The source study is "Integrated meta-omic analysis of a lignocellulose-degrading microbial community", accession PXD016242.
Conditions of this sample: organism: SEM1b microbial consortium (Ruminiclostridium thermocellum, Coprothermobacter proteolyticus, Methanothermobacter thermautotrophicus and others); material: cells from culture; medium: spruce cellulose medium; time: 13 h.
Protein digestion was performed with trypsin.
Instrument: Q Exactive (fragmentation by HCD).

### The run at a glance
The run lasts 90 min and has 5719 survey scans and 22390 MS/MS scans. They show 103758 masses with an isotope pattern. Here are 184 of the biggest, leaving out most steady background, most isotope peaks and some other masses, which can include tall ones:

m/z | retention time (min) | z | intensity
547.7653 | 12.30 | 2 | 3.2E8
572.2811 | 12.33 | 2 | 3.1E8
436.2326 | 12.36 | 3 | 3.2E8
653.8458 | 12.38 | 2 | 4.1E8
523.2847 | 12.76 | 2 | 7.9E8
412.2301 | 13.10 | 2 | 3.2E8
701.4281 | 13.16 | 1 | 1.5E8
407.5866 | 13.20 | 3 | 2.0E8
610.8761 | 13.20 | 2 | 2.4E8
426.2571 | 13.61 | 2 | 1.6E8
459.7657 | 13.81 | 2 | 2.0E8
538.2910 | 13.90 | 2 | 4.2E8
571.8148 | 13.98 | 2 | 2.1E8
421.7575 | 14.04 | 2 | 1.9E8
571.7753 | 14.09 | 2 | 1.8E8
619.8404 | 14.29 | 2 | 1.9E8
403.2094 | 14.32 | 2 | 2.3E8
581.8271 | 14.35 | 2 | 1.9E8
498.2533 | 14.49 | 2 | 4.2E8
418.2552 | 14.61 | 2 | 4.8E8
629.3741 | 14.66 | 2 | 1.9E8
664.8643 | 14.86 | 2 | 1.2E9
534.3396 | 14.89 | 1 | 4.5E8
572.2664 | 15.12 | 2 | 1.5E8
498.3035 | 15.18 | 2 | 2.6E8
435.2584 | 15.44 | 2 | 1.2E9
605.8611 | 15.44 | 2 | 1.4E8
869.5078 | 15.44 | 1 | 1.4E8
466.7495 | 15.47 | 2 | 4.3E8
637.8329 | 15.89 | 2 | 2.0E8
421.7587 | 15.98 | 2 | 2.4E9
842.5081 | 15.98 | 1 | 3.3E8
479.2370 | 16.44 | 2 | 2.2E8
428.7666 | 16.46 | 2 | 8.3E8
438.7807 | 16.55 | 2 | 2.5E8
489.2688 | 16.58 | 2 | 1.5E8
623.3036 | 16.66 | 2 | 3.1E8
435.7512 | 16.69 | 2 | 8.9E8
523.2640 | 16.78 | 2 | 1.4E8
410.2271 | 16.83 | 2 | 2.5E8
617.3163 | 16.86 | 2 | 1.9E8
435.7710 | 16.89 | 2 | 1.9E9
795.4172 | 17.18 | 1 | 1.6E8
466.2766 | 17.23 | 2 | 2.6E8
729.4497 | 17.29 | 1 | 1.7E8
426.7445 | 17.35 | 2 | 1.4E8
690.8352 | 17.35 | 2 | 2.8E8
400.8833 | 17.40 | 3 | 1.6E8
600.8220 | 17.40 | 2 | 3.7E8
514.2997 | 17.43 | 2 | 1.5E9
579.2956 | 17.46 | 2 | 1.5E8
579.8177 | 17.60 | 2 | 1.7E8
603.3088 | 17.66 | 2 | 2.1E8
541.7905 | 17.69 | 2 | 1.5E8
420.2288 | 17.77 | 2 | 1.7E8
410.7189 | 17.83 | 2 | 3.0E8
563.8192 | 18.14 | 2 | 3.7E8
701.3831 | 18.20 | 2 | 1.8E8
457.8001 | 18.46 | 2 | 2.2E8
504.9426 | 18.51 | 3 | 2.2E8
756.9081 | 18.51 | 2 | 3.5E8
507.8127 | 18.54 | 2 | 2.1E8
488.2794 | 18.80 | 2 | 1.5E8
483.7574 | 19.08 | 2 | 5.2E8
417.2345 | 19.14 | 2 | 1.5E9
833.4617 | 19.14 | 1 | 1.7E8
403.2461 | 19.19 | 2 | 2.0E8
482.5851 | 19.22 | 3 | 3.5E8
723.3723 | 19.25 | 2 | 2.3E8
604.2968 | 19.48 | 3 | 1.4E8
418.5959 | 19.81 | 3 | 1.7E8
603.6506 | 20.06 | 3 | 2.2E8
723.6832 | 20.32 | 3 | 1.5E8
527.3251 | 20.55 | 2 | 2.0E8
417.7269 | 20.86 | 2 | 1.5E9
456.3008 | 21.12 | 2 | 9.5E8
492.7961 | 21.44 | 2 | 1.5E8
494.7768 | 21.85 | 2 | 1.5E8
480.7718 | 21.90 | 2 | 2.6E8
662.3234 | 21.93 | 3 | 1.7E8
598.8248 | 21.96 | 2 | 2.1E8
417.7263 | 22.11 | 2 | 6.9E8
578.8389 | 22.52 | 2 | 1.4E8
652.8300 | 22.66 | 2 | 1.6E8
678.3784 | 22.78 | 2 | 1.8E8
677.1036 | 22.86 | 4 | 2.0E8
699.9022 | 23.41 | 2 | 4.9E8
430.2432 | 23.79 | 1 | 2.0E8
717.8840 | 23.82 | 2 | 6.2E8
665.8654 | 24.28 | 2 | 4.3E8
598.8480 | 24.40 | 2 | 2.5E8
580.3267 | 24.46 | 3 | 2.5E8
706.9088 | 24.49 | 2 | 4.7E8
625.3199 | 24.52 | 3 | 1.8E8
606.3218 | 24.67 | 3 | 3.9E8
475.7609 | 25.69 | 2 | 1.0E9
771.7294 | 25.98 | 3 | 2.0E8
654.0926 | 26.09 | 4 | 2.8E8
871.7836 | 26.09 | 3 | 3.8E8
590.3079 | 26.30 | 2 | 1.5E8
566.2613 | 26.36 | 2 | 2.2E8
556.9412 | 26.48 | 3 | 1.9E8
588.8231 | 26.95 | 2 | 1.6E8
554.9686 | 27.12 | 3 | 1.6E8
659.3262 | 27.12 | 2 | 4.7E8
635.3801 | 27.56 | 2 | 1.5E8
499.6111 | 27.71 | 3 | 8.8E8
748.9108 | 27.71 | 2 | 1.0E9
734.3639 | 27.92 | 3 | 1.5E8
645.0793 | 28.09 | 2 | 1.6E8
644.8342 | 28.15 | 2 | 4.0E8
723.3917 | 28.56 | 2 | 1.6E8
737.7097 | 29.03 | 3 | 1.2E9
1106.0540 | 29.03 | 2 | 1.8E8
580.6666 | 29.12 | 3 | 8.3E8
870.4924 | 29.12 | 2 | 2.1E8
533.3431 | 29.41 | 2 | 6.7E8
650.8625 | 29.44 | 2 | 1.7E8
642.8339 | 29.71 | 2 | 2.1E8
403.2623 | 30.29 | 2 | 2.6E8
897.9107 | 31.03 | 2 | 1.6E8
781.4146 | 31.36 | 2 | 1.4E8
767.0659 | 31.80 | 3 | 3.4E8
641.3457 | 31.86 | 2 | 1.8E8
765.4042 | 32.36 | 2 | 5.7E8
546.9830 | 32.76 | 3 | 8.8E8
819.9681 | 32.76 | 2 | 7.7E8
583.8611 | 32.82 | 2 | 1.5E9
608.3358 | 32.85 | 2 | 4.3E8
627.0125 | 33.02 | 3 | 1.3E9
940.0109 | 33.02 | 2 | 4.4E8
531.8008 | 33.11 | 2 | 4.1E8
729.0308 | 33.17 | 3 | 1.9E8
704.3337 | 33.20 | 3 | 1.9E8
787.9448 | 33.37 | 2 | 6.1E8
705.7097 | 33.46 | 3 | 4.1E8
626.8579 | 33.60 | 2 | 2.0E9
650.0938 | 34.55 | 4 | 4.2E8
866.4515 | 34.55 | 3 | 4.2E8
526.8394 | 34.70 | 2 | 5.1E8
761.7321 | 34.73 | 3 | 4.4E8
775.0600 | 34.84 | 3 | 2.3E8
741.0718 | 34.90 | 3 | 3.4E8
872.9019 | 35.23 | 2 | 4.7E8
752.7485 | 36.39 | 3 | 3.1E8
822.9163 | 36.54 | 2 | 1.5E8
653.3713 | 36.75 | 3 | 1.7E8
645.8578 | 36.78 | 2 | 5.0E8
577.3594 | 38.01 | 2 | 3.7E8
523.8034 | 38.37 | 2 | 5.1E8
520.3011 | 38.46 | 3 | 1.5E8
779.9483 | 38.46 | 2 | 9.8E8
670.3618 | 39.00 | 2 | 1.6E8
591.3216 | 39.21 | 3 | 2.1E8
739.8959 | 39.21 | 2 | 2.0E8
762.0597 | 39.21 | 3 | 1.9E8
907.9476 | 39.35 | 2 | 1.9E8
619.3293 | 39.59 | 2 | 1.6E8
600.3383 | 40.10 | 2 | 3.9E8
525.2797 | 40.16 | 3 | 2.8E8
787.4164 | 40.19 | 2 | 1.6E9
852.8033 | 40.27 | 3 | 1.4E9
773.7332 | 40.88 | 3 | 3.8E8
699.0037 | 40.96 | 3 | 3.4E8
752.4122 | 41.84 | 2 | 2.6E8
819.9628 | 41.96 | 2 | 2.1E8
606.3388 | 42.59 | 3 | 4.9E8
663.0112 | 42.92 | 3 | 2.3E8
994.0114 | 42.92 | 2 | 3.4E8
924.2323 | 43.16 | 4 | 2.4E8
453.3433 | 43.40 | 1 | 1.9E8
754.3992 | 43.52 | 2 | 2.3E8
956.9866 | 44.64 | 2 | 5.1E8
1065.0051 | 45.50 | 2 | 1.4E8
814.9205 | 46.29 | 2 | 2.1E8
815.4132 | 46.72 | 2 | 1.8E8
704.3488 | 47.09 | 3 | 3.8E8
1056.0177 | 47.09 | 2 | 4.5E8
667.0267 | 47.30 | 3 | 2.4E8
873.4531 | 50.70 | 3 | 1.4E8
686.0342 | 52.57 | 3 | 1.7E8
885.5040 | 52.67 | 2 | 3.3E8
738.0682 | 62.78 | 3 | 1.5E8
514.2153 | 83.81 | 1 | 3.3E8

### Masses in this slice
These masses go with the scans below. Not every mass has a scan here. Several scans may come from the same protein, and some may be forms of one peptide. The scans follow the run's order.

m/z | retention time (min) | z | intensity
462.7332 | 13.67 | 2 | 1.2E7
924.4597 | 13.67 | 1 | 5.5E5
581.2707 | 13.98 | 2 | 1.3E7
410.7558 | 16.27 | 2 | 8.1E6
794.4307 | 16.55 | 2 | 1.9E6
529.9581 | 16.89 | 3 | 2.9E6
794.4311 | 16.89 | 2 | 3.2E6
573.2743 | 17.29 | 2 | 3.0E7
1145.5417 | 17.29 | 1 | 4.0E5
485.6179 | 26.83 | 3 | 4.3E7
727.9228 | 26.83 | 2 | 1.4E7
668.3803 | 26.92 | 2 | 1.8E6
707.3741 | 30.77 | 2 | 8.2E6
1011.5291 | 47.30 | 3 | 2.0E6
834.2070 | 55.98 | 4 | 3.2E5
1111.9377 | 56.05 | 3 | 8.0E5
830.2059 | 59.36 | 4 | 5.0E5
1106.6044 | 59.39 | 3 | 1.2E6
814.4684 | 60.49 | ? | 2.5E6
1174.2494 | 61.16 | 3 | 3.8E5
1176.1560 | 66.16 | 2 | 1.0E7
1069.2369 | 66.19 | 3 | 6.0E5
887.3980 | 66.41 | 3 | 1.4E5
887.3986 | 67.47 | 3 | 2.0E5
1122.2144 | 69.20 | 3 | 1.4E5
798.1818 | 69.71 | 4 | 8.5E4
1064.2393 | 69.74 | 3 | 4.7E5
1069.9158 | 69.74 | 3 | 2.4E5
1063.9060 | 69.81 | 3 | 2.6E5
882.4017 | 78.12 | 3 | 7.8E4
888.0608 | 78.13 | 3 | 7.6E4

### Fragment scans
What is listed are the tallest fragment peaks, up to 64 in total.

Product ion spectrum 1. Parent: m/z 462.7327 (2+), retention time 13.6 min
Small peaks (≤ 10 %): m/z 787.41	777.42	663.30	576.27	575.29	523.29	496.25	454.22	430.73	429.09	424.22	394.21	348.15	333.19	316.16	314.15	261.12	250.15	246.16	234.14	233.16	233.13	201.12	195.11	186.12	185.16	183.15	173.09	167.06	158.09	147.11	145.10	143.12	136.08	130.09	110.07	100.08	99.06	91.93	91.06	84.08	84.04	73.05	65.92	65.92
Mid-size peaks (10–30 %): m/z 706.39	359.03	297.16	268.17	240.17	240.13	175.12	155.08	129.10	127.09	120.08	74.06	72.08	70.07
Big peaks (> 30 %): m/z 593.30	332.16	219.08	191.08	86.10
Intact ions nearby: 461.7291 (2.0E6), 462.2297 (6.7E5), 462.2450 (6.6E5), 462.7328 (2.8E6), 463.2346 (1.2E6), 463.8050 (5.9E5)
Annotation: 175.12 -> y1 | 246.16 -> y2 | 333.19 -> y3 | 496.25 -> y4 | 593.30 -> y5 | 297.16 -> y5 2+ | 706.39 -> y6 | 777.42 -> y7 | 219.08 -> b2 | 332.16 -> b3 | 158.09 -> y1-NH3 | 316.16 -> y3-NH3 | 575.29 -> y5-H2O | 576.27 -> y5-NH3 | 155.08 -> b2-CH4SO | 268.17 -> b3-CH4SO | 314.15 -> b3-H2O | 191.08 -> a2 | 430.73 -> precursor-CH4SO 2+ | 454.22 -> precursor-NH3 2+ | 233.13 -> internal-PY-CO | 261.12 -> internal-PY | 348.15 -> internal-PYS | 70.07 -> immonium P | 86.10 -> immonium L/I | 136.08 -> immonium Y
Best candidate: M[Oxidation]ALPYSAR
P(correct): 0.99

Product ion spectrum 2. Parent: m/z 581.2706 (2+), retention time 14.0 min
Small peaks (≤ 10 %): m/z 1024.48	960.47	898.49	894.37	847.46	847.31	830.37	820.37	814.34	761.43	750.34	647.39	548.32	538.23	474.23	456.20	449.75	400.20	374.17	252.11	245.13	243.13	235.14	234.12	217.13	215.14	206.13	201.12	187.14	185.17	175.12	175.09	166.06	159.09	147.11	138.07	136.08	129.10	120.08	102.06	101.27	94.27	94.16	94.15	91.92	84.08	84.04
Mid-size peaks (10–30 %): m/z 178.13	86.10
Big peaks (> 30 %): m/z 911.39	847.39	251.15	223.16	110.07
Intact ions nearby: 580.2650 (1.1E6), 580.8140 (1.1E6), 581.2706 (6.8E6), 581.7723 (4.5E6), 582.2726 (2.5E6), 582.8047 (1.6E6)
Annotation: 175.12 -> y1 | 538.23 -> y4 | 814.34 -> y6 | 911.39 -> y7 | 456.20 -> y7 2+ | 1024.48 -> y8 | 251.15 -> b2 | 245.13 -> y2-NH3 | 474.23 -> y4-CH4SO | 750.34 -> y6-CH4SO | 847.39 -> y7-CH4SO | 894.37 -> y7-NH3 | 960.47 -> y8-CH4SO | 223.16 -> a2 | 374.17 -> internal-PFE | 84.04 -> immonium E-H2O | 86.10 -> immonium L/I | 102.06 -> immonium E | 110.07 -> immonium H | 120.08 -> immonium F
Best candidate: HLPFEEM[Oxidation]SR
P(correct): 0.99

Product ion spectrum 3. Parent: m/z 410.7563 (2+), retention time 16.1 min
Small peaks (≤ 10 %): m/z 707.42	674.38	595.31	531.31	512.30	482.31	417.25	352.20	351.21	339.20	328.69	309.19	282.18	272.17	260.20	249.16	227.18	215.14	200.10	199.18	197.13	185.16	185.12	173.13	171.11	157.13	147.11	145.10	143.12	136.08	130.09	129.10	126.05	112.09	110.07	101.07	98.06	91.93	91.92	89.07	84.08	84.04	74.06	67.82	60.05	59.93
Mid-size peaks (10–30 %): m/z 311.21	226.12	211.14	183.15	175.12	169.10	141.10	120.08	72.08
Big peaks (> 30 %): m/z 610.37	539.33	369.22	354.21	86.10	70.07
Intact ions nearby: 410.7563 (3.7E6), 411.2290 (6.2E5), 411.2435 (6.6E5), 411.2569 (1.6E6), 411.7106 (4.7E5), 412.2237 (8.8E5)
Annotation: 175.12 -> y1 | 272.17 -> y2 | 369.22 -> y3 | 482.31 -> y4 | 539.33 -> y5 | 610.37 -> y6 | 707.42 -> y7 | 354.21 -> y7 2+ | 211.14 -> b2 | 282.18 -> b3 | 339.20 -> b4 | 351.21 -> y3-H2O | 352.20 -> y3-NH3 | 183.15 -> a2 | 311.21 -> a4 | 141.10 -> internal-PA-CO | 143.12 -> internal-GL-CO | 169.10 -> internal-PA | 171.11 -> internal-GL | 226.12 -> internal-PAG | 70.07 -> immonium P | 86.10 -> immonium L/I | 112.09 -> immonium R-NH3
Best candidate: LPAGLPPR
P(correct): 0.99

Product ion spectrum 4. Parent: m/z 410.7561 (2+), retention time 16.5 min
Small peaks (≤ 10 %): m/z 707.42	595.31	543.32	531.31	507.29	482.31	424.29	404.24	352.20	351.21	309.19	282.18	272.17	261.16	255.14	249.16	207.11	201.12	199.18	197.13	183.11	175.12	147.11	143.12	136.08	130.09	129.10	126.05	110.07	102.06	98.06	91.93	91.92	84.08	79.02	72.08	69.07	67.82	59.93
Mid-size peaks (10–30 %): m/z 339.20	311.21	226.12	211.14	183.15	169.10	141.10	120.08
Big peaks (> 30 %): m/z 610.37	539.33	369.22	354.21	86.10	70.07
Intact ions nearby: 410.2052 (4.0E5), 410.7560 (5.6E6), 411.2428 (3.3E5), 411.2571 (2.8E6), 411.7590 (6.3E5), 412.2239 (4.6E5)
The same precursor as scan 3 and at about the same time. Recurring here: that scan's y1, y2, y3, y4, y5, y6, y7 and y7 2+.
Annotation: 175.12 -> y1 | 272.17 -> y2 | 369.22 -> y3 | 482.31 -> y4 | 539.33 -> y5 | 610.37 -> y6 | 707.42 -> y7 | 354.21 -> y7 2+ | 211.14 -> b2 | 282.18 -> b3 | 339.20 -> b4 | 255.14 -> y2-NH3 | 351.21 -> y3-H2O | 352.20 -> y3-NH3 | 183.15 -> a2 | 311.21 -> a4 | 141.10 -> internal-PA-CO | 169.10 -> internal-PA | 226.12 -> internal-PAG | 70.07 -> immonium P | 86.10 -> immonium L/I
Best candidate: LPAGLPPR
P(correct): 0.99

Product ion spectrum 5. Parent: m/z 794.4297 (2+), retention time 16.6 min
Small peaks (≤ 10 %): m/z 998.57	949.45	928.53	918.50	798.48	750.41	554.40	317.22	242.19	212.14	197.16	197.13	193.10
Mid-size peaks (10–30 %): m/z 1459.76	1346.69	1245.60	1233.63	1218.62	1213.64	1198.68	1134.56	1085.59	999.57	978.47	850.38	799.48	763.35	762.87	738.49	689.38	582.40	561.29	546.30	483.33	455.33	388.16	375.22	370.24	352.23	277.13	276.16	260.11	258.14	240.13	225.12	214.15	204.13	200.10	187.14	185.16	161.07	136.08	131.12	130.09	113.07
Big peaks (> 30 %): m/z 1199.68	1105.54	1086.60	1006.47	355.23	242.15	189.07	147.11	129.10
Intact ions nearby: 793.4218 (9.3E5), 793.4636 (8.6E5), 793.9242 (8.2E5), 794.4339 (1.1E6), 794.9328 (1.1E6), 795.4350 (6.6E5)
Annotation: 147.11 -> y1 | 276.16 -> y2 | 375.22 -> y3 | 561.29 -> y5 | 763.35 -> y7 | 850.38 -> y8 | 949.45 -> y9 | 1006.47 -> y10 | 1105.54 -> y11 | 1218.62 -> y12 | 1346.69 -> y13 | 1459.76 -> y14 | 242.19 -> b2 | 370.24 -> b3 | 483.33 -> b4 | 582.40 -> b5 | 738.49 -> b7 | 1213.64 -> b12 | 129.10 -> y1-H2O | 130.09 -> y1-NH3 | 258.14 -> y2-H2O | 352.23 -> b3-H2O | 455.33 -> a4 | 554.40 -> a5 | 355.23 -> internal-LQI
Best candidate: KLQIVGVSSDGEVEK
P(correct): 0.99

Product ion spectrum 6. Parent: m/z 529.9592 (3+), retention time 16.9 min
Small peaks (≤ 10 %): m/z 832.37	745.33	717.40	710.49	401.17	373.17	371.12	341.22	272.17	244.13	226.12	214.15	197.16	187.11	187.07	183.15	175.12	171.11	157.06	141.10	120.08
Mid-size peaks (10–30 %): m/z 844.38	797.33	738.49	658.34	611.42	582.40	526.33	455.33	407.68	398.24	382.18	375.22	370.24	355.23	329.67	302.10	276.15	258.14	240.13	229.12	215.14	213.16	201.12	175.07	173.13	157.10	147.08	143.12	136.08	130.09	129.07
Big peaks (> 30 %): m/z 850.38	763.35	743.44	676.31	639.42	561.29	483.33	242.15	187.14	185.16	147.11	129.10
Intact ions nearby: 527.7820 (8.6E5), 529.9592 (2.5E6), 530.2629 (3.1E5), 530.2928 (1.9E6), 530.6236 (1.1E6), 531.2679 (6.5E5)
The same neutral mass as scan 5, in a different charge state and at about the same time. Shared peaks include scan 5's b5, b7, y1, y2, y3, y5, y7 and y8.
Annotation: 147.11 -> y1 | 276.15 -> y2 | 375.22 -> y3 | 561.29 -> y5 | 676.31 -> y6 | 763.35 -> y7 | 382.18 -> y7 2+ | 850.38 -> y8 | 370.24 -> b3 | 483.33 -> b4 | 582.40 -> b5 | 639.42 -> b6 | 738.49 -> b7 | 129.10 -> y1-H2O | 130.09 -> y1-NH3 | 258.14 -> y2-H2O | 745.33 -> y7-H2O | 373.17 -> y7-H2O 2+ | 832.37 -> y8-H2O | 455.33 -> a4 | 611.42 -> a6 | 710.49 -> a7 | 147.08 -> internal-SS-CO | 157.06 -> internal-SS-H2O | 157.10 -> internal-VG | 175.07 -> internal-SS | 185.16 -> internal-IV-CO | 187.07 -> internal-GE | 187.11 -> internal-VS | 201.12 -> internal-EV-CO | 213.16 -> internal-IV | 214.15 -> internal-LQ-CO | 226.12 -> internal-GVS-H2O | 229.12 -> internal-EV | 242.15 -> internal-LQ | 244.13 -> internal-GVS | 302.10 -> internal-DGE | 341.22 -> internal-QIV | 355.23 -> internal-LQI | 398.24 -> internal-QIVG | 401.17 -> internal-DGEV
Best candidate: KLQIVGVSSDGEVEK
P(correct): 0.99

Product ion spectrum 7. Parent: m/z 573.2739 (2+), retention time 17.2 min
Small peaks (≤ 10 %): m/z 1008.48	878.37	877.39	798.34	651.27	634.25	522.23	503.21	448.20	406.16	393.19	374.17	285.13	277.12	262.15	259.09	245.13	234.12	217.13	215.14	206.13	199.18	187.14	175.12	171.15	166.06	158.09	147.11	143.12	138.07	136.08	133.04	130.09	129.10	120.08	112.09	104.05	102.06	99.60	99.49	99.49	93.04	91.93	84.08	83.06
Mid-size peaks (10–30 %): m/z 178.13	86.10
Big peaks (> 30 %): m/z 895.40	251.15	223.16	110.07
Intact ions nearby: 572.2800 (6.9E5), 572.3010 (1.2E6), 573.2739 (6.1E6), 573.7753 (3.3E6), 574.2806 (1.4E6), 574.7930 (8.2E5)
Relative to scan 2, this peptide measures about 15.99 Da lighter. Recurring here: scan 2's b2 and y1. Shifted by that mass, divided by the ion's charge: that scan's y4 to 522.23, y6 to 798.34, y7 to 895.40, y7 2+ to 448.20, y8 to 1008.48.
Annotation: 175.12 -> y1 | 262.15 -> y2 | 393.19 -> y3 | 522.23 -> y4 | 651.27 -> y5 | 798.34 -> y6 | 895.40 -> y7 | 448.20 -> y7 2+ | 1008.48 -> y8 | 251.15 -> b2 | 158.09 -> y1-NH3 | 634.25 -> y5-NH3 | 877.39 -> y7-H2O | 878.37 -> y7-NH3 | 223.16 -> a2 | 217.13 -> internal-PF-CO | 245.13 -> internal-PF | 259.09 -> internal-EE | 277.12 -> internal-FE | 374.17 -> internal-PFE | 406.16 -> internal-FEE | 503.21 -> internal-PFEE | 86.10 -> immonium L/I | 102.06 -> immonium E | 104.05 -> immonium M | 110.07 -> immonium H | 112.09 -> immonium R-NH3 | 120.08 -> immonium F
Best candidate: HLPFEEMSR
P(correct): 0.99

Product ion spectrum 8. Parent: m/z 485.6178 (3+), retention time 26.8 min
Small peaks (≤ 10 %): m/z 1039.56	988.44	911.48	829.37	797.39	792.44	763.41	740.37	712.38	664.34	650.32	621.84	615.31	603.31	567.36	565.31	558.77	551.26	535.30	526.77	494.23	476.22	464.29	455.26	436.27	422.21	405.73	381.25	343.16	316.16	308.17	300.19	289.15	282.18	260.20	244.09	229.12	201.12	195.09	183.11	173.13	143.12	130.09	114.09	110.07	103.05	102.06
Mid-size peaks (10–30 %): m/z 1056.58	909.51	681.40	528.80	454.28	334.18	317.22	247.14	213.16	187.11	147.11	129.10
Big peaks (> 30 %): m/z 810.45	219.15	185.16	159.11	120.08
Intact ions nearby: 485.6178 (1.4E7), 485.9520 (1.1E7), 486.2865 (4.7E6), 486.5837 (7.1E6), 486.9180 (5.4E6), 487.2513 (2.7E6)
Annotation: 147.11 -> y1 | 260.20 -> y2 | 317.22 -> y3 | 159.11 -> y3 2+ | 454.28 -> y4 | 567.36 -> y5 | 681.40 -> y6 | 810.45 -> y7 | 405.73 -> y7 2+ | 909.51 -> y8 | 455.26 -> y8 2+ | 1056.58 -> y9 | 528.80 -> y9 2+ | 621.84 -> y11 2+ | 213.16 -> b2 | 300.19 -> b3 | 129.10 -> y1-H2O | 130.09 -> y1-NH3 | 436.27 -> y4-H2O | 792.44 -> y7-H2O | 1039.56 -> y9-NH3 | 282.18 -> b3-H2O | 381.25 -> b4-H2O | 185.16 -> a2 | 173.13 -> internal-IS-CO | 183.11 -> internal-IS-H2O | 187.11 -> internal-SV | 195.09 -> internal-HG | 201.12 -> internal-IS | 219.15 -> internal-VF-CO | 229.12 -> internal-VE | 244.09 -> internal-EN | 247.14 -> internal-VF | 308.17 -> internal-LHG | 316.16 -> internal-SVF-H2O | 334.18 -> internal-SVF | 343.16 -> internal-VEN | 422.21 -> internal-NLHG | 494.23 -> internal-ENLH | 102.06 -> immonium E | 110.07 -> immonium H | 120.08 -> immonium F
Best candidate: VISVFVENLHGIK
P(correct): 0.99

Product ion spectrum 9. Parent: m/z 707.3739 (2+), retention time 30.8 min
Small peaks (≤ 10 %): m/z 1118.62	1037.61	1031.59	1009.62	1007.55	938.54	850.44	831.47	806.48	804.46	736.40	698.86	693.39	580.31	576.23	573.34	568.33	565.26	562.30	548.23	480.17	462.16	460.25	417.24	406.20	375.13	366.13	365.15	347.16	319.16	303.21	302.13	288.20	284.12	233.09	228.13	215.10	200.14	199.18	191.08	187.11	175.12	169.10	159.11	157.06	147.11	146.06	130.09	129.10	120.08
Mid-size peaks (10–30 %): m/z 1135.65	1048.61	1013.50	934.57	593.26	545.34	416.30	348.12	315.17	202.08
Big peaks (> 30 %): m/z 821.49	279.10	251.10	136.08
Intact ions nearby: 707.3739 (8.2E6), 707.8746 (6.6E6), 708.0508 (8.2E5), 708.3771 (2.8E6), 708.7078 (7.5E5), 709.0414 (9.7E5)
Annotation: nothing assigned
Best candidate: not identified

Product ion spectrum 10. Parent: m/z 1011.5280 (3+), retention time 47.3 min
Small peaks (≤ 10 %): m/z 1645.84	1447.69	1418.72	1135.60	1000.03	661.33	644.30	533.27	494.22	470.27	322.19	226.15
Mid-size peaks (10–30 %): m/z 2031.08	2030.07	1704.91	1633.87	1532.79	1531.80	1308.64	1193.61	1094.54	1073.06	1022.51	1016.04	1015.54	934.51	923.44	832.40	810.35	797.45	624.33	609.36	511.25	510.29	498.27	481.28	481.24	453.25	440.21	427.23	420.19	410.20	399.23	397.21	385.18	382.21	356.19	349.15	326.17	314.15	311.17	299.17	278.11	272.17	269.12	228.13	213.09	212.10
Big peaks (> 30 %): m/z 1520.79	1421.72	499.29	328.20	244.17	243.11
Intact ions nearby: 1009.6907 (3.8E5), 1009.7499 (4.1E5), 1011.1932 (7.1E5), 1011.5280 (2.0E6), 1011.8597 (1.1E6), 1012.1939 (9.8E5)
Annotation: nothing assigned
Best candidate: unknown

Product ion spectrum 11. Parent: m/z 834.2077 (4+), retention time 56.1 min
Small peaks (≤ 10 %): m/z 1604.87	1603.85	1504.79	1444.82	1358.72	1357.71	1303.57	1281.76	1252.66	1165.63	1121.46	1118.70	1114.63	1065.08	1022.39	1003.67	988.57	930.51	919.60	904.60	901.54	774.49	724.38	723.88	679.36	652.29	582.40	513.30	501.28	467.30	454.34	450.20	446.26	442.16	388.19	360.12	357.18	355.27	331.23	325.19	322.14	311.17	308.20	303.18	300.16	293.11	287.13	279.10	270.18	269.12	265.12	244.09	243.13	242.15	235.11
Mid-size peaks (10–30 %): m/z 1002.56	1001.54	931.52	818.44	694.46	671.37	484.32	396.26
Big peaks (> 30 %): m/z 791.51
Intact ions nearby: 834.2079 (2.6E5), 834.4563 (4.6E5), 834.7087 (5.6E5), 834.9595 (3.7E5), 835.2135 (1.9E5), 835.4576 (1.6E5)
Annotation: 484.32 -> y4 | 694.46 -> y6 | 791.51 -> y7 | 396.26 -> y7 2+ | 904.60 -> y8 | 1003.67 -> y9 | 1118.70 -> y10 | 1281.76 -> y11 | 1444.82 -> y12 | 355.27 -> b3 | 454.34 -> b4 | 582.40 -> b6 | 930.51 -> b10 | 1001.54 -> b11 | 501.28 -> b11 2+ | 1114.63 -> b12 | 1357.71 -> b15 | 679.36 -> b15 2+ | 1504.79 -> b16 | 1603.85 -> b17 | 467.30 -> y4-NH3 | 774.49 -> y7-NH3 | 235.11 -> internal-AY | 242.15 -> internal-AIG | 244.09 -> internal-GAD | 269.12 -> internal-NTA-H2O | 270.18 -> internal-IVG | 279.10 -> internal-YD | 287.13 -> internal-NTA | 308.20 -> internal-LPP | 357.18 -> internal-IGAD | 442.16 -> internal-YYD | 450.20 -> internal-NTAY | 1002.56 -> b11 M+1 | 1358.72 -> b15 M+1 | 1604.87 -> b17 M+1
Best candidate: KLIVGAM[Oxidation]GGSAIGADFVNTAYYDVLPPIPVIR
P(correct): 0.99

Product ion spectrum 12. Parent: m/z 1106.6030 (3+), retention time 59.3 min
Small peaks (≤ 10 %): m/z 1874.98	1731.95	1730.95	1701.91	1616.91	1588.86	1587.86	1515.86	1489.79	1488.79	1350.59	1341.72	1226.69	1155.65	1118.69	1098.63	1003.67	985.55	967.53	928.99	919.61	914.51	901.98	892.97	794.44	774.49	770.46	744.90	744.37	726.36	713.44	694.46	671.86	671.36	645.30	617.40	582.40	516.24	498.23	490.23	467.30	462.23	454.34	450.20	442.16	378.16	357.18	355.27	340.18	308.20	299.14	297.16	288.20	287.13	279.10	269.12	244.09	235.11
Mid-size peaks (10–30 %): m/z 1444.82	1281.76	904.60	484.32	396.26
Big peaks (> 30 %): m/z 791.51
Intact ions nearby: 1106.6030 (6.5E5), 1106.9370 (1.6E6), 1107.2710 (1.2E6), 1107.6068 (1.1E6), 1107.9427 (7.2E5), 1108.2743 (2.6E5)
Compared with scan 11, this peptide measures about 16.01 Da lighter. The peaks in common include scan 11's y6, y7, y7 2+, y8, y9, y10, y11 and y12. Shifted by that mass, divided by the ion's charge: that scan's b10 to 914.51, b11 to 985.55, b12 to 1098.63, b15 to 1341.72, b15 2+ to 671.36.
Annotation: 288.20 -> y2 | 484.32 -> y4 | 694.46 -> y6 | 791.51 -> y7 | 396.26 -> y7 2+ | 904.60 -> y8 | 1003.67 -> y9 | 1118.69 -> y10 | 1281.76 -> y11 | 1444.82 -> y12 | 1515.86 -> y13 | 1616.91 -> y14 | 1730.95 -> y15 | 355.27 -> b3 | 454.34 -> b4 | 582.40 -> b6 | 713.44 -> b7 | 770.46 -> b8 | 914.51 -> b10 | 985.55 -> b11 | 1098.63 -> b12 | 1155.65 -> b13 | 1226.69 -> b14 | 1341.72 -> b15 | 671.36 -> b15 2+ | 1488.79 -> b16 | 744.90 -> b16 2+ | 1587.86 -> b17 | 794.44 -> b17 2+ | 1701.91 -> b18 | 901.98 -> b19 2+ | 467.30 -> y4-NH3 | 774.49 -> y7-NH3 | 967.53 -> b11-H2O | 892.97 -> b19-H2O 2+ | 928.99 -> b20-NH3 2+ | 235.11 -> internal-AY | 244.09 -> internal-GAD | 269.12 -> internal-NTA-H2O | 279.10 -> internal-YD | 287.13 -> internal-NTA | 308.20 -> internal-LPP | 357.18 -> internal-IGAD | 378.16 -> internal-YDV | 442.16 -> internal-YYD | 450.20 -> internal-NTAY | 462.23 -> internal-FVNT | 617.40 -> internal-PPIPVI | 671.86 -> b15 2+ M+1 | 1489.79 -> b16 M+1 | 1588.86 -> b17 M+1 | 1731.95 -> y15 M+1
Best candidate: KLIVGAMGGSAIGADFVNTAYYDVLPPIPVIR
P(correct): 0.99

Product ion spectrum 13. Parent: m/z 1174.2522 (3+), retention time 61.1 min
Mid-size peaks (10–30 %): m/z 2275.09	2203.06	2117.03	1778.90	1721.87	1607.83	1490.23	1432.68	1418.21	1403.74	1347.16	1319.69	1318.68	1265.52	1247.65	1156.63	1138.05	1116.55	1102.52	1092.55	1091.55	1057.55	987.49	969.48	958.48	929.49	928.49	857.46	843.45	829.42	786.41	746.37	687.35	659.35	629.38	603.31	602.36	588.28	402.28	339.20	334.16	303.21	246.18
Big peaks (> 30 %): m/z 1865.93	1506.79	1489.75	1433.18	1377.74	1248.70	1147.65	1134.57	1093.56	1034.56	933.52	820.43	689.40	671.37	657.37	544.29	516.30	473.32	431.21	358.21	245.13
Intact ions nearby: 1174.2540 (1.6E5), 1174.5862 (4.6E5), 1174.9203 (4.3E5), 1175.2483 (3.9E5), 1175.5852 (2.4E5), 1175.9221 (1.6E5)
Annotation: 303.21 -> y2 | 402.28 -> y3 | 473.32 -> y4 | 602.36 -> y5 | 689.40 -> y6 | 820.43 -> y7 | 933.52 -> y8 | 1034.56 -> y9 | 1147.65 -> y10 | 1248.70 -> y11 | 1377.74 -> y12 | 1506.79 -> y13 | 1607.83 -> y14 | 1721.87 -> y15 | 1778.90 -> y16 | 1865.93 -> y17 | 2203.06 -> y20 | 1432.68 -> y27 2+ | 358.21 -> b3 | 544.29 -> b4 | 657.37 -> b5 | 829.42 -> b7 | 987.49 -> b9 | 1134.57 -> b10 | 1247.65 -> b11 | 1318.68 -> b12 | 1489.75 -> y13-NH3 | 969.48 -> b9-H2O | 1116.55 -> b10-H2O | 516.30 -> a4 | 629.38 -> a5 | 245.13 -> internal-PF | 334.16 -> internal-FW | 431.21 -> internal-PFW | 1319.69 -> b12 M+1
Best candidate: LPFWIGDGTFIASSYSGNTEETLTLMSEAVKR
P(correct): 0.99

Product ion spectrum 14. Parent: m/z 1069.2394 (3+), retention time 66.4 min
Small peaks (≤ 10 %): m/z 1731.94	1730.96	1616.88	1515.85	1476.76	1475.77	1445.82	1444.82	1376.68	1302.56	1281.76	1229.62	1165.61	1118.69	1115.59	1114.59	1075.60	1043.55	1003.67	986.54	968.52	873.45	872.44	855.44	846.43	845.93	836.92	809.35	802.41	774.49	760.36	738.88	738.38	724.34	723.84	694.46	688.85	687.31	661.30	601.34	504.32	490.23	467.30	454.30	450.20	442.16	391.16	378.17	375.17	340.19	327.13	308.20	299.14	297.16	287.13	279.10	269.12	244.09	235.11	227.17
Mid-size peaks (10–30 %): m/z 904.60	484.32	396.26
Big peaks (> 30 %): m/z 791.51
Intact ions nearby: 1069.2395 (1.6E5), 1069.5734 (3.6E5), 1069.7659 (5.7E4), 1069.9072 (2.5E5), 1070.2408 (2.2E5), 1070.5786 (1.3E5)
Against scan 11, the neutral mass is about 128.11 Da lighter. The peaks in common include that scan's y6, y7, y7 2+, y8, y9, y10, y11 and y12. Moved by the same mass: scan 11's b6 to 454.30 (b5 here), b10 to 802.41 (b9 here), b11 to 873.45 (b10 here), b12 to 986.54 (b11 here), b15 to 1229.62 (b14 here).
Annotation: 484.32 -> y4 | 694.46 -> y6 | 791.51 -> y7 | 396.26 -> y7 2+ | 904.60 -> y8 | 1003.67 -> y9 | 1118.69 -> y10 | 1281.76 -> y11 | 1444.82 -> y12 | 1515.85 -> y13 | 1730.96 -> y15 | 227.17 -> b2 | 454.30 -> b5 | 601.34 -> b6 | 802.41 -> b9 | 873.45 -> b10 | 986.54 -> b11 | 1043.55 -> b12 | 1114.59 -> b13 | 1229.62 -> b14 | 1376.68 -> b15 | 1475.77 -> b16 | 467.30 -> y4-NH3 | 774.49 -> y7-NH3 | 855.44 -> b10-H2O | 968.52 -> b11-H2O | 235.11 -> internal-AY | 244.09 -> internal-GAD | 269.12 -> internal-NTA-H2O | 279.10 -> internal-YD | 287.13 -> internal-NTA | 299.14 -> internal-YY-CO | 308.20 -> internal-LPP | 327.13 -> internal-YY | 375.17 -> internal-VGAM[Oxidation] | 378.17 -> internal-YDV | 391.16 -> internal-GADF | 442.16 -> internal-YYD | 450.20 -> internal-NTAY | 504.32 -> internal-PPIPV | 1115.59 -> b13 M+1 | 1445.82 -> y12 M+1 | 1476.76 -> b16 M+1
Best candidate: LIVGAM[Oxidation]GGSAIGADFVNTAYYDVLPPIPVIR
P(correct): 0.99

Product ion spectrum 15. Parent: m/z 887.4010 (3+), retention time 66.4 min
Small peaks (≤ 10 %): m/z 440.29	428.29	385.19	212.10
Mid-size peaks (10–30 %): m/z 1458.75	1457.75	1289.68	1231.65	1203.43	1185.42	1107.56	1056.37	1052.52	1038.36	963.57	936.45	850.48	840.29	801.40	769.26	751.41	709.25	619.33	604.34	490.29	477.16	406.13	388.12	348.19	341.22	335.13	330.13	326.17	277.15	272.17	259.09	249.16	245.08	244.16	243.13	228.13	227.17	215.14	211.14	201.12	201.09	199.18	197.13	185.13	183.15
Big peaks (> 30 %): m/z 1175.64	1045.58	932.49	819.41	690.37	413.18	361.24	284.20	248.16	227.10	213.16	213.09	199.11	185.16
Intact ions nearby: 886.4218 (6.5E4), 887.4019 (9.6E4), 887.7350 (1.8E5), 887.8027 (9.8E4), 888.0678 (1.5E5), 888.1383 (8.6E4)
Annotation: 248.16 -> y2 | 361.24 -> y3 | 490.29 -> y4 | 619.33 -> y5 | 690.37 -> y6 | 819.41 -> y7 | 932.49 -> y8 | 1045.58 -> y9 | 1231.65 -> y10 | 1457.75 -> y12 | 769.26 -> b6 | 840.29 -> b7 | 1056.37 -> b9 | 1203.43 -> b10 | 801.40 -> y7-H2O | 1038.36 -> b9-H2O | 1185.42 -> b10-H2O | 330.13 -> internal-EAE | 388.12 -> internal-EEM[Oxidation]-H2O | 406.13 -> internal-EEM[Oxidation] | 413.18 -> internal-PEW | 477.16 -> internal-EEM[Oxidation]A | 1458.75 -> y12 M+1
Best candidate: MTMEEM[Oxidation]AESFPEWLLEAEELTK
P(correct): 0.50
Could also be: MTM[Oxidation]EEMAESFPEWLLEAEELTK, probability 0.40; M[Oxidation]TMEEMAESFPEWLLEAEELTK, probability 0.10
These differ only in where the modification sits.

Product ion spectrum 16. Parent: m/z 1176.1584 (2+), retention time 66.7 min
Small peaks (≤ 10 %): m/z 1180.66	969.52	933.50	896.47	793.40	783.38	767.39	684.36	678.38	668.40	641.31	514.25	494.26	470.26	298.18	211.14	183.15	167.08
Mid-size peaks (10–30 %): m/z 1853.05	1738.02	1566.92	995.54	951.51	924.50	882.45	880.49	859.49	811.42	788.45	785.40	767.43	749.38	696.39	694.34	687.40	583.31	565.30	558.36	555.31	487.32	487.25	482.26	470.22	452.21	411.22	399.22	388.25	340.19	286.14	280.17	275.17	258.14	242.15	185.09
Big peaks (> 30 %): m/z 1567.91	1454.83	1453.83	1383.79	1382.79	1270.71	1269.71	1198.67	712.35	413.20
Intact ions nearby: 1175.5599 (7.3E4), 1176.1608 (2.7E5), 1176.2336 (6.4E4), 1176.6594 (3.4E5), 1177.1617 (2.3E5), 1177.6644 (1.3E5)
Annotation: nothing assigned
Best candidate: unknown

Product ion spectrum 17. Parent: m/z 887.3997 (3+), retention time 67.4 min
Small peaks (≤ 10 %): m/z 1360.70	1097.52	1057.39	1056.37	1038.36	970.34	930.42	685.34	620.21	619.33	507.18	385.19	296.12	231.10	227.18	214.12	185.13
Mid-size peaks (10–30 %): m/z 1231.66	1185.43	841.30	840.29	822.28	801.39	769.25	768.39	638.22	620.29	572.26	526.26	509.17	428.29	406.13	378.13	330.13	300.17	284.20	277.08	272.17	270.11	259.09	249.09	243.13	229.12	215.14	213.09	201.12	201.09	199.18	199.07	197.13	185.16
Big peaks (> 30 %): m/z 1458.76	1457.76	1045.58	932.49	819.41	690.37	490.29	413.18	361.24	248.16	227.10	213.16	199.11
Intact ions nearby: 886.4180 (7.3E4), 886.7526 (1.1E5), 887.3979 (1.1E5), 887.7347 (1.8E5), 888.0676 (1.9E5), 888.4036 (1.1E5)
Annotation: 248.16 -> y2 | 361.24 -> y3 | 490.29 -> y4 | 619.33 -> y5 | 690.37 -> y6 | 819.41 -> y7 | 932.49 -> y8 | 1045.58 -> y9 | 1231.66 -> y10 | 1360.70 -> y11 | 1457.76 -> y12 | 249.09 -> b2 | 509.17 -> b4 | 638.22 -> b5 | 769.25 -> b6 | 840.29 -> b7 | 1056.37 -> b9 | 801.39 -> y7-H2O | 620.21 -> b5-H2O | 822.28 -> b7-H2O | 1038.36 -> b9-H2O | 1185.43 -> b10-H2O | 197.13 -> internal-LT-H2O | 199.11 -> internal-PE-CO | 199.18 -> internal-LL-CO | 201.09 -> internal-AE | 215.14 -> internal-LT | 227.10 -> internal-PE | 227.18 -> internal-LL | 231.10 -> internal-EE-CO | 243.13 -> internal-LE | 259.09 -> internal-EE | 272.17 -> internal-WL-CO | 300.17 -> internal-WL | 330.13 -> internal-EAE | 413.18 -> internal-PEW | 526.26 -> internal-PEWL | 768.39 -> internal-PEWLLE | 1057.39 -> b9 M+1
Best candidate: M[Oxidation]TMEEMAESFPEWLLEAEELTK
P(correct): 0.95

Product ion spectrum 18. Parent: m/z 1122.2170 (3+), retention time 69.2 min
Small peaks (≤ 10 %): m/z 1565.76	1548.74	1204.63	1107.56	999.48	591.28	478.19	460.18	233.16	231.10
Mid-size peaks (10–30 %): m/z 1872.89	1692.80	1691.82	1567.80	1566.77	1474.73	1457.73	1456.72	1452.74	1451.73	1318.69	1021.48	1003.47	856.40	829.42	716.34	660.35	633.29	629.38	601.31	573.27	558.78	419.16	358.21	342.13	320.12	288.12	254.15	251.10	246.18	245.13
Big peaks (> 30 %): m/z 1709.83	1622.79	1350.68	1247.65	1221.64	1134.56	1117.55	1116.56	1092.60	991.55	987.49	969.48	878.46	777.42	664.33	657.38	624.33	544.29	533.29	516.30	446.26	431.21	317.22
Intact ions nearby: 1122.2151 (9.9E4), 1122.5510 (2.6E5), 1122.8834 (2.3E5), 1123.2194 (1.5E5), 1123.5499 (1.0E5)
Against scan 13, the neutral mass is about 156.11 Da lighter. The peaks in common include scan 13's b3, b4, b5, b7, b9, b10, b11 and b12. Moved by the same mass: scan 13's y3 to 246.18 (y2 here), y4 to 317.22 (y3 here), y5 to 446.26 (y4 here), y6 to 533.29 (y5 here), y7 to 664.33 (y6 here).
Annotation: 246.18 -> y2 | 317.22 -> y3 | 446.26 -> y4 | 533.29 -> y5 | 664.33 -> y6 | 777.42 -> y7 | 878.46 -> y8 | 991.55 -> y9 | 1092.60 -> y10 | 1221.64 -> y11 | 1350.68 -> y12 | 1451.73 -> y13 | 1565.76 -> y14 | 1622.79 -> y15 | 1709.83 -> y16 | 1872.89 -> y17 | 358.21 -> b3 | 544.29 -> b4 | 657.38 -> b5 | 829.42 -> b7 | 987.49 -> b9 | 1134.56 -> b10 | 1247.65 -> b11 | 1318.69 -> b12 | 1548.74 -> y14-NH3 | 1691.82 -> y16-H2O | 1692.80 -> y16-NH3 | 969.48 -> b9-H2O | 1474.73 -> b14-H2O | 516.30 -> a4 | 629.38 -> a5 | 231.10 -> internal-TE | 245.13 -> internal-PF | 251.10 -> internal-SY | 288.12 -> internal-SEA | 419.16 -> internal-MSEA | 431.21 -> internal-PFW | 601.31 -> internal-PFWIG | 716.34 -> internal-PFWIGD | 1452.74 -> y13 M+1 | 1566.77 -> y14 M+1
Best candidate: LPFWIGDGTFIASSYSGNTEETLTLMSEAVK
P(correct): 0.99

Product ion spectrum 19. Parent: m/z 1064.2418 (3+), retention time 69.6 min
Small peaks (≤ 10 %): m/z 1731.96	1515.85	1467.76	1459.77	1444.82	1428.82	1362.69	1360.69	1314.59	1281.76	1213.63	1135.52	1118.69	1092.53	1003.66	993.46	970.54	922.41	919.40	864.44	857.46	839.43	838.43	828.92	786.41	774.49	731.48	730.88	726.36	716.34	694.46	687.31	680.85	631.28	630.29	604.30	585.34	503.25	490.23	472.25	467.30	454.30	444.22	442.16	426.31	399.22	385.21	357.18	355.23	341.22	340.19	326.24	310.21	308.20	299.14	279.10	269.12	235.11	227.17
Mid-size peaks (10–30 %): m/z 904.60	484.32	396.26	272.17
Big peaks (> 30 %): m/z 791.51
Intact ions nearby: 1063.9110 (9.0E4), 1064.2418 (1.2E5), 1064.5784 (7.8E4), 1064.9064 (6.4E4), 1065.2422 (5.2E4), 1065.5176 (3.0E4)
Annotation: 484.32 -> y4 | 694.46 -> y6 | 791.51 -> y7 | 396.26 -> y7 2+ | 904.60 -> y8 | 1003.66 -> y9 | 1118.69 -> y10 | 1281.76 -> y11 | 1444.82 -> y12 | 1515.85 -> y13 | 227.17 -> b2 | 326.24 -> b3 | 454.30 -> b5 | 585.34 -> b6 | 786.41 -> b9 | 857.46 -> b10 | 970.54 -> b11 | 1213.63 -> b14 | 1360.69 -> b15 | 1459.77 -> b16 | 467.30 -> y4-NH3 | 774.49 -> y7-NH3 | 426.31 -> a5 | 235.11 -> internal-AY | 279.10 -> internal-YD | 308.20 -> internal-LPP | 310.21 -> internal-VLP | 341.22 -> internal-IVGA | 357.18 -> internal-IGAD | 442.16 -> internal-YYD
Best candidate: LIVGAMGGSAIGADFVNTAYYDVLPPIPVIR at M+1
P(correct): 0.95

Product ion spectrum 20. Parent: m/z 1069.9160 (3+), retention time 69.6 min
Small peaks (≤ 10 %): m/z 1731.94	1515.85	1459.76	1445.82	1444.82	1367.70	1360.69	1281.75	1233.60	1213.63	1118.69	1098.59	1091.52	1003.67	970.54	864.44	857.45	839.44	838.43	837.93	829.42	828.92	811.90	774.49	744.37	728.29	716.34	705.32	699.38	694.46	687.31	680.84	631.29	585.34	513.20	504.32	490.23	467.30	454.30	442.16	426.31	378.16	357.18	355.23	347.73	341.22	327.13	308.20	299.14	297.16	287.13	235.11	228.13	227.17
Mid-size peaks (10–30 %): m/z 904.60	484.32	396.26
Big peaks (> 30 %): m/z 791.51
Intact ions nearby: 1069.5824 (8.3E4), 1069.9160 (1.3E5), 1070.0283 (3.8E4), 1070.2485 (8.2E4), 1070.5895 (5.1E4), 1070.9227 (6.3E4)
Annotation: 484.32 -> y4 | 694.46 -> y6 | 347.73 -> y6 2+ | 791.51 -> y7 | 396.26 -> y7 2+ | 904.60 -> y8 | 1003.67 -> y9 | 1118.69 -> y10 | 1281.75 -> y11 | 1444.82 -> y12 | 1515.85 -> y13 | 227.17 -> b2 | 454.30 -> b5 | 467.30 -> y4-NH3 | 774.49 -> y7-NH3 | 1367.70 -> y26-H2O 2+ | 426.31 -> a5 | 228.13 -> internal-VGA | 235.11 -> internal-AY | 287.13 -> internal-NTA | 299.14 -> internal-YY-CO | 308.20 -> internal-LPP | 327.13 -> internal-YY | 341.22 -> internal-IVGA | 357.18 -> internal-IGAD | 378.16 -> internal-YDV | 442.16 -> internal-YYD | 504.32 -> internal-PPIPV | 513.20 -> internal-AYYD | 1445.82 -> y12 M+1
Best candidate: LIVGAM[Oxidation]GGSAIGADFVNTAYYDVLPPIPVIR at M+2
P(correct): 0.65
Could also be: LIVGAM[Oxidation]GGSAIGADFVN[Deamidated]TAYYDVLPPIPVIR at M+1, probability 0.20
The 1 Da shift has two readings: isotope or deamidation.

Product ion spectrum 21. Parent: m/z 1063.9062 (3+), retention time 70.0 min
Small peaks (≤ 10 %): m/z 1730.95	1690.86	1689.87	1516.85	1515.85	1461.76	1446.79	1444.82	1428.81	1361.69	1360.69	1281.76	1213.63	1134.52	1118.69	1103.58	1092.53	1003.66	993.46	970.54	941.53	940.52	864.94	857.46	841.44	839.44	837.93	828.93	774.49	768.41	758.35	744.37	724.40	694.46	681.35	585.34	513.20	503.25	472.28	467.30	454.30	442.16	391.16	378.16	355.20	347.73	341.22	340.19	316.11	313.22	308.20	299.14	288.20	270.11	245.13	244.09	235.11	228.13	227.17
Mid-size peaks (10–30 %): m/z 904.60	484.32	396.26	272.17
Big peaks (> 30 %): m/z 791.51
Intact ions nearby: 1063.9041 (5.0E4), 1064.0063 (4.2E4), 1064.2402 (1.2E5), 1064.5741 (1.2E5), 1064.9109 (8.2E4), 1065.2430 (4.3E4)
Against scan 14, the neutral mass is about 16.00 Da lighter. Recurring here: scan 14's y7 2+, y8, y9, y10, y11, y12, y13 and y15. Shifted by that mass: scan 14's b6 to 585.34, b10 to 857.46, b11 to 970.54, b14 to 1213.63, b15 to 1360.69.
Annotation: 288.20 -> y2 | 484.32 -> y4 | 694.46 -> y6 | 347.73 -> y6 2+ | 791.51 -> y7 | 396.26 -> y7 2+ | 904.60 -> y8 | 1003.66 -> y9 | 1118.69 -> y10 | 1281.76 -> y11 | 1444.82 -> y12 | 1515.85 -> y13 | 1730.95 -> y15 | 227.17 -> b2 | 454.30 -> b5 | 585.34 -> b6 | 857.46 -> b10 | 970.54 -> b11 | 1213.63 -> b14 | 1360.69 -> b15 | 467.30 -> y4-NH3 | 774.49 -> y7-NH3 | 768.41 -> b9-H2O | 839.44 -> b10-H2O | 228.13 -> internal-VGA | 235.11 -> internal-AY | 244.09 -> internal-GAD | 308.20 -> internal-LPP | 341.22 -> internal-IVGA | 378.16 -> internal-YDV | 391.16 -> internal-GADF | 442.16 -> internal-YYD | 513.20 -> internal-AYYD | 1516.85 -> y13 M+1
Best candidate: LIVGAMGGSAIGADFVNTAYYDVLPPIPVIR
P(correct): 0.99

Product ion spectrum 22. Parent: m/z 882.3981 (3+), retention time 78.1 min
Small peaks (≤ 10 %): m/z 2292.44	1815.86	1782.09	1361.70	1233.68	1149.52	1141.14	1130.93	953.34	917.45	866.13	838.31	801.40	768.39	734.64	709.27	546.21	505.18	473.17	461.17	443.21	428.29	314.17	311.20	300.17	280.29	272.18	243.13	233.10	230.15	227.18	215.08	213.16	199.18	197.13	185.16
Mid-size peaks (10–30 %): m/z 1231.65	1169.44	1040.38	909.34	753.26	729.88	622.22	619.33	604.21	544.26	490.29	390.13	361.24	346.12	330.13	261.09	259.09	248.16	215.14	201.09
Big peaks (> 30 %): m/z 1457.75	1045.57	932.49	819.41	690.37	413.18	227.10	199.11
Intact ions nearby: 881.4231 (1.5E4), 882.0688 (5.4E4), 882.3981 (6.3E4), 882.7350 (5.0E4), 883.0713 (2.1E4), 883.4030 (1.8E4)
Annotation: 248.16 -> y2 | 361.24 -> y3 | 490.29 -> y4 | 619.33 -> y5 | 690.37 -> y6 | 819.41 -> y7 | 932.49 -> y8 | 1045.57 -> y9 | 1231.65 -> y10 | 1457.75 -> y12 | 233.10 -> b2 | 622.22 -> b5 | 753.26 -> b6 | 953.34 -> b8 | 1040.38 -> b9 | 230.15 -> y2-H2O | 801.40 -> y7-H2O | 215.08 -> b2-H2O | 346.12 -> b3-H2O | 604.21 -> b5-H2O | 1169.44 -> b10-H2O | 197.13 -> internal-LT-H2O | 199.11 -> internal-PE-CO | 199.18 -> internal-LL-CO | 201.09 -> internal-AE | 215.14 -> internal-LT | 227.10 -> internal-PE | 227.18 -> internal-LL | 243.13 -> internal-LE | 259.09 -> internal-EE | 261.09 -> internal-ME | 272.18 -> internal-WL-CO | 300.17 -> internal-WL | 314.17 -> internal-LEA | 330.13 -> internal-EAE | 390.13 -> internal-MEE | 413.18 -> internal-PEW | 443.21 -> internal-LEAE | 461.17 -> internal-EEMA | 768.39 -> internal-PEWLLE
Best candidate: MTMEEMAESFPEWLLEAEELTK at M+1
P(correct): 0.99

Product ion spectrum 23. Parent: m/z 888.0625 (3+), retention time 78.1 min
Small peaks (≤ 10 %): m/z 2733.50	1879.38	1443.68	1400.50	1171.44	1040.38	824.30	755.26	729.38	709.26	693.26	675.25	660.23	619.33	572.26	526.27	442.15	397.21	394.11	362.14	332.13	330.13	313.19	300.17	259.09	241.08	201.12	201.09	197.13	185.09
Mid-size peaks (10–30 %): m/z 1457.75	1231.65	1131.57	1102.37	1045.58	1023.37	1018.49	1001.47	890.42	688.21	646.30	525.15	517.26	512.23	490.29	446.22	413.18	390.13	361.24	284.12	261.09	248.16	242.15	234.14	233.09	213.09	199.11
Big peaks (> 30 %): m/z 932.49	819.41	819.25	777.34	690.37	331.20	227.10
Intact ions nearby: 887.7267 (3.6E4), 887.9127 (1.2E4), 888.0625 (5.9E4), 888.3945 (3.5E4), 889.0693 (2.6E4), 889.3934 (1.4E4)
Annotation: 248.16 -> y2 | 361.24 -> y3 | 490.29 -> y4 | 619.33 -> y5 | 690.37 -> y6 | 819.41 -> y7 | 932.49 -> y8 | 1045.58 -> y9 | 1231.65 -> y10 | 1457.75 -> y12 | 729.38 -> y12 2+ | 233.09 -> b2 | 330.13 -> internal-EAE | 362.14 -> internal-TME | 390.13 -> internal-MEE | 413.18 -> internal-PEW | 526.27 -> internal-PEWL
Best candidate: MTMEEM[Oxidation]AESFPEWLLEAEELTK at M+2
P(correct): 0.60
Could also be: MTM[Oxidation]EEMAESFPEWLLEAEELTK at M+2, probability 0.35
These differ only in where the modification sits.

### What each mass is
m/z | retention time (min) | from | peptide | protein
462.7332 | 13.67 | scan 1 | M[Oxidation]ALPYSAR | Bifunctional glucose-6-phosphate/mannose-6-phosphate isomerase C-terminal domain-containing protein (B5YA06)
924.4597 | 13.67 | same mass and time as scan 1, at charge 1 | M[Oxidation]ALPYSAR | Bifunctional glucose-6-phosphate/mannose-6-phosphate isomerase C-terminal domain-containing protein (B5YA06)
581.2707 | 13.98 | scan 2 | HLPFEEM[Oxidation]SR | Bifunctional glucose-6-phosphate/mannose-6-phosphate isomerase C-terminal domain-containing protein (B5YA06)
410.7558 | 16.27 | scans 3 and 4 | LPAGLPPR | Bifunctional glucose-6-phosphate/mannose-6-phosphate isomerase C-terminal domain-containing protein (B5YA06)
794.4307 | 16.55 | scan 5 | KLQIVGVSSDGEVEK | Bifunctional glucose-6-phosphate/mannose-6-phosphate isomerase C-terminal domain-containing protein (B5YA06)
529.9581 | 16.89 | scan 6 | KLQIVGVSSDGEVEK | Bifunctional glucose-6-phosphate/mannose-6-phosphate isomerase C-terminal domain-containing protein (B5YA06)
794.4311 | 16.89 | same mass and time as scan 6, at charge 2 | KLQIVGVSSDGEVEK | Bifunctional glucose-6-phosphate/mannose-6-phosphate isomerase C-terminal domain-containing protein (B5YA06)
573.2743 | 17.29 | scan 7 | HLPFEEMSR | Bifunctional glucose-6-phosphate/mannose-6-phosphate isomerase C-terminal domain-containing protein (B5YA06)
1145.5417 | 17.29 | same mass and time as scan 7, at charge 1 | HLPFEEMSR | Bifunctional glucose-6-phosphate/mannose-6-phosphate isomerase C-terminal domain-containing protein (B5YA06)
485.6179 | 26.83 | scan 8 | VISVFVENLHGIK | Bifunctional glucose-6-phosphate/mannose-6-phosphate isomerase C-terminal domain-containing protein (B5YA06)
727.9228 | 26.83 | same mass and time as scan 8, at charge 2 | VISVFVENLHGIK | Bifunctional glucose-6-phosphate/mannose-6-phosphate isomerase C-terminal domain-containing protein (B5YA06)
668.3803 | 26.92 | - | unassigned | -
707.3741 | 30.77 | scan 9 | unassigned | -
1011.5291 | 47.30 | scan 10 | unassigned | -
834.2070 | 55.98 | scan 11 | KLIVGAM[Oxidation]GGSAIGADFVNTAYYDVLPPIPVIR | Bifunctional glucose-6-phosphate/mannose-6-phosphate isomerase C-terminal domain-containing protein (B5YA06)
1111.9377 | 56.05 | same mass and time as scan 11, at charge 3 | KLIVGAM[Oxidation]GGSAIGADFVNTAYYDVLPPIPVIR | Bifunctional glucose-6-phosphate/mannose-6-phosphate isomerase C-terminal domain-containing protein (B5YA06)
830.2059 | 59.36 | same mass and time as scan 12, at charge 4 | KLIVGAMGGSAIGADFVNTAYYDVLPPIPVIR | Bifunctional glucose-6-phosphate/mannose-6-phosphate isomerase C-terminal domain-containing protein (B5YA06)
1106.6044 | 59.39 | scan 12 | KLIVGAMGGSAIGADFVNTAYYDVLPPIPVIR | Bifunctional glucose-6-phosphate/mannose-6-phosphate isomerase C-terminal domain-containing protein (B5YA06)
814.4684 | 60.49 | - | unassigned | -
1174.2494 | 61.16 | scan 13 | LPFWIGDGTFIASSYSGNTEETLTLMSEAVKR | Bifunctional glucose-6-phosphate/mannose-6-phosphate isomerase C-terminal domain-containing protein (B5YA06)
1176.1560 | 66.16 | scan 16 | unassigned | -
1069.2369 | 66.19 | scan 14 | LIVGAM[Oxidation]GGSAIGADFVNTAYYDVLPPIPVIR | Bifunctional glucose-6-phosphate/mannose-6-phosphate isomerase C-terminal domain-containing protein (B5YA06)
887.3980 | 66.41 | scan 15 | MTMEEM[Oxidation]AESFPEWLLEAEELTK (site uncertain) | Bifunctional glucose-6-phosphate/mannose-6-phosphate isomerase C-terminal domain-containing protein (B5YA06)
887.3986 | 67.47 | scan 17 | M[Oxidation]TMEEMAESFPEWLLEAEELTK | Bifunctional glucose-6-phosphate/mannose-6-phosphate isomerase C-terminal domain-containing protein (B5YA06)
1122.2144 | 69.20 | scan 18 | LPFWIGDGTFIASSYSGNTEETLTLMSEAVK | Bifunctional glucose-6-phosphate/mannose-6-phosphate isomerase C-terminal domain-containing protein (B5YA06)
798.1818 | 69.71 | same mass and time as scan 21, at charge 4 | LIVGAMGGSAIGADFVNTAYYDVLPPIPVIR | Bifunctional glucose-6-phosphate/mannose-6-phosphate isomerase C-terminal domain-containing protein (B5YA06)
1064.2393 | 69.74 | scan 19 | LIVGAMGGSAIGADFVNTAYYDVLPPIPVIR at M+1 | Bifunctional glucose-6-phosphate/mannose-6-phosphate isomerase C-terminal domain-containing protein (B5YA06)
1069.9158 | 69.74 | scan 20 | LIVGAM[Oxidation]GGSAIGADFVNTAYYDVLPPIPVIR at M+2 (uncertain) | Bifunctional glucose-6-phosphate/mannose-6-phosphate isomerase C-terminal domain-containing protein (B5YA06)
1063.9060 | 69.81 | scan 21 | LIVGAMGGSAIGADFVNTAYYDVLPPIPVIR | Bifunctional glucose-6-phosphate/mannose-6-phosphate isomerase C-terminal domain-containing protein (B5YA06)
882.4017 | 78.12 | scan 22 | MTMEEMAESFPEWLLEAEELTK at M+1 | Bifunctional glucose-6-phosphate/mannose-6-phosphate isomerase C-terminal domain-containing protein (B5YA06)
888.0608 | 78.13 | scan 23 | MTMEEM[Oxidation]AESFPEWLLEAEELTK at M+2 (site uncertain) | Bifunctional glucose-6-phosphate/mannose-6-phosphate isomerase C-terminal domain-containing protein (B5YA06)

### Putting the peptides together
- Scans 1, 2, 3, 4, 5, 6, 7, 8, 11, 12, 13, 14, 15, 17, 18, 19, 20, 21, 22 and 23: 10 peptides of Bifunctional glucose-6-phosphate/mannose-6-phosphate isomerase C-terminal domain-containing protein (COPRO5265_1302, B5YA06, Coprothermobacter proteolyticus). These scans cover residues 1-63, 67-113 and 125-153 of its 322 residues.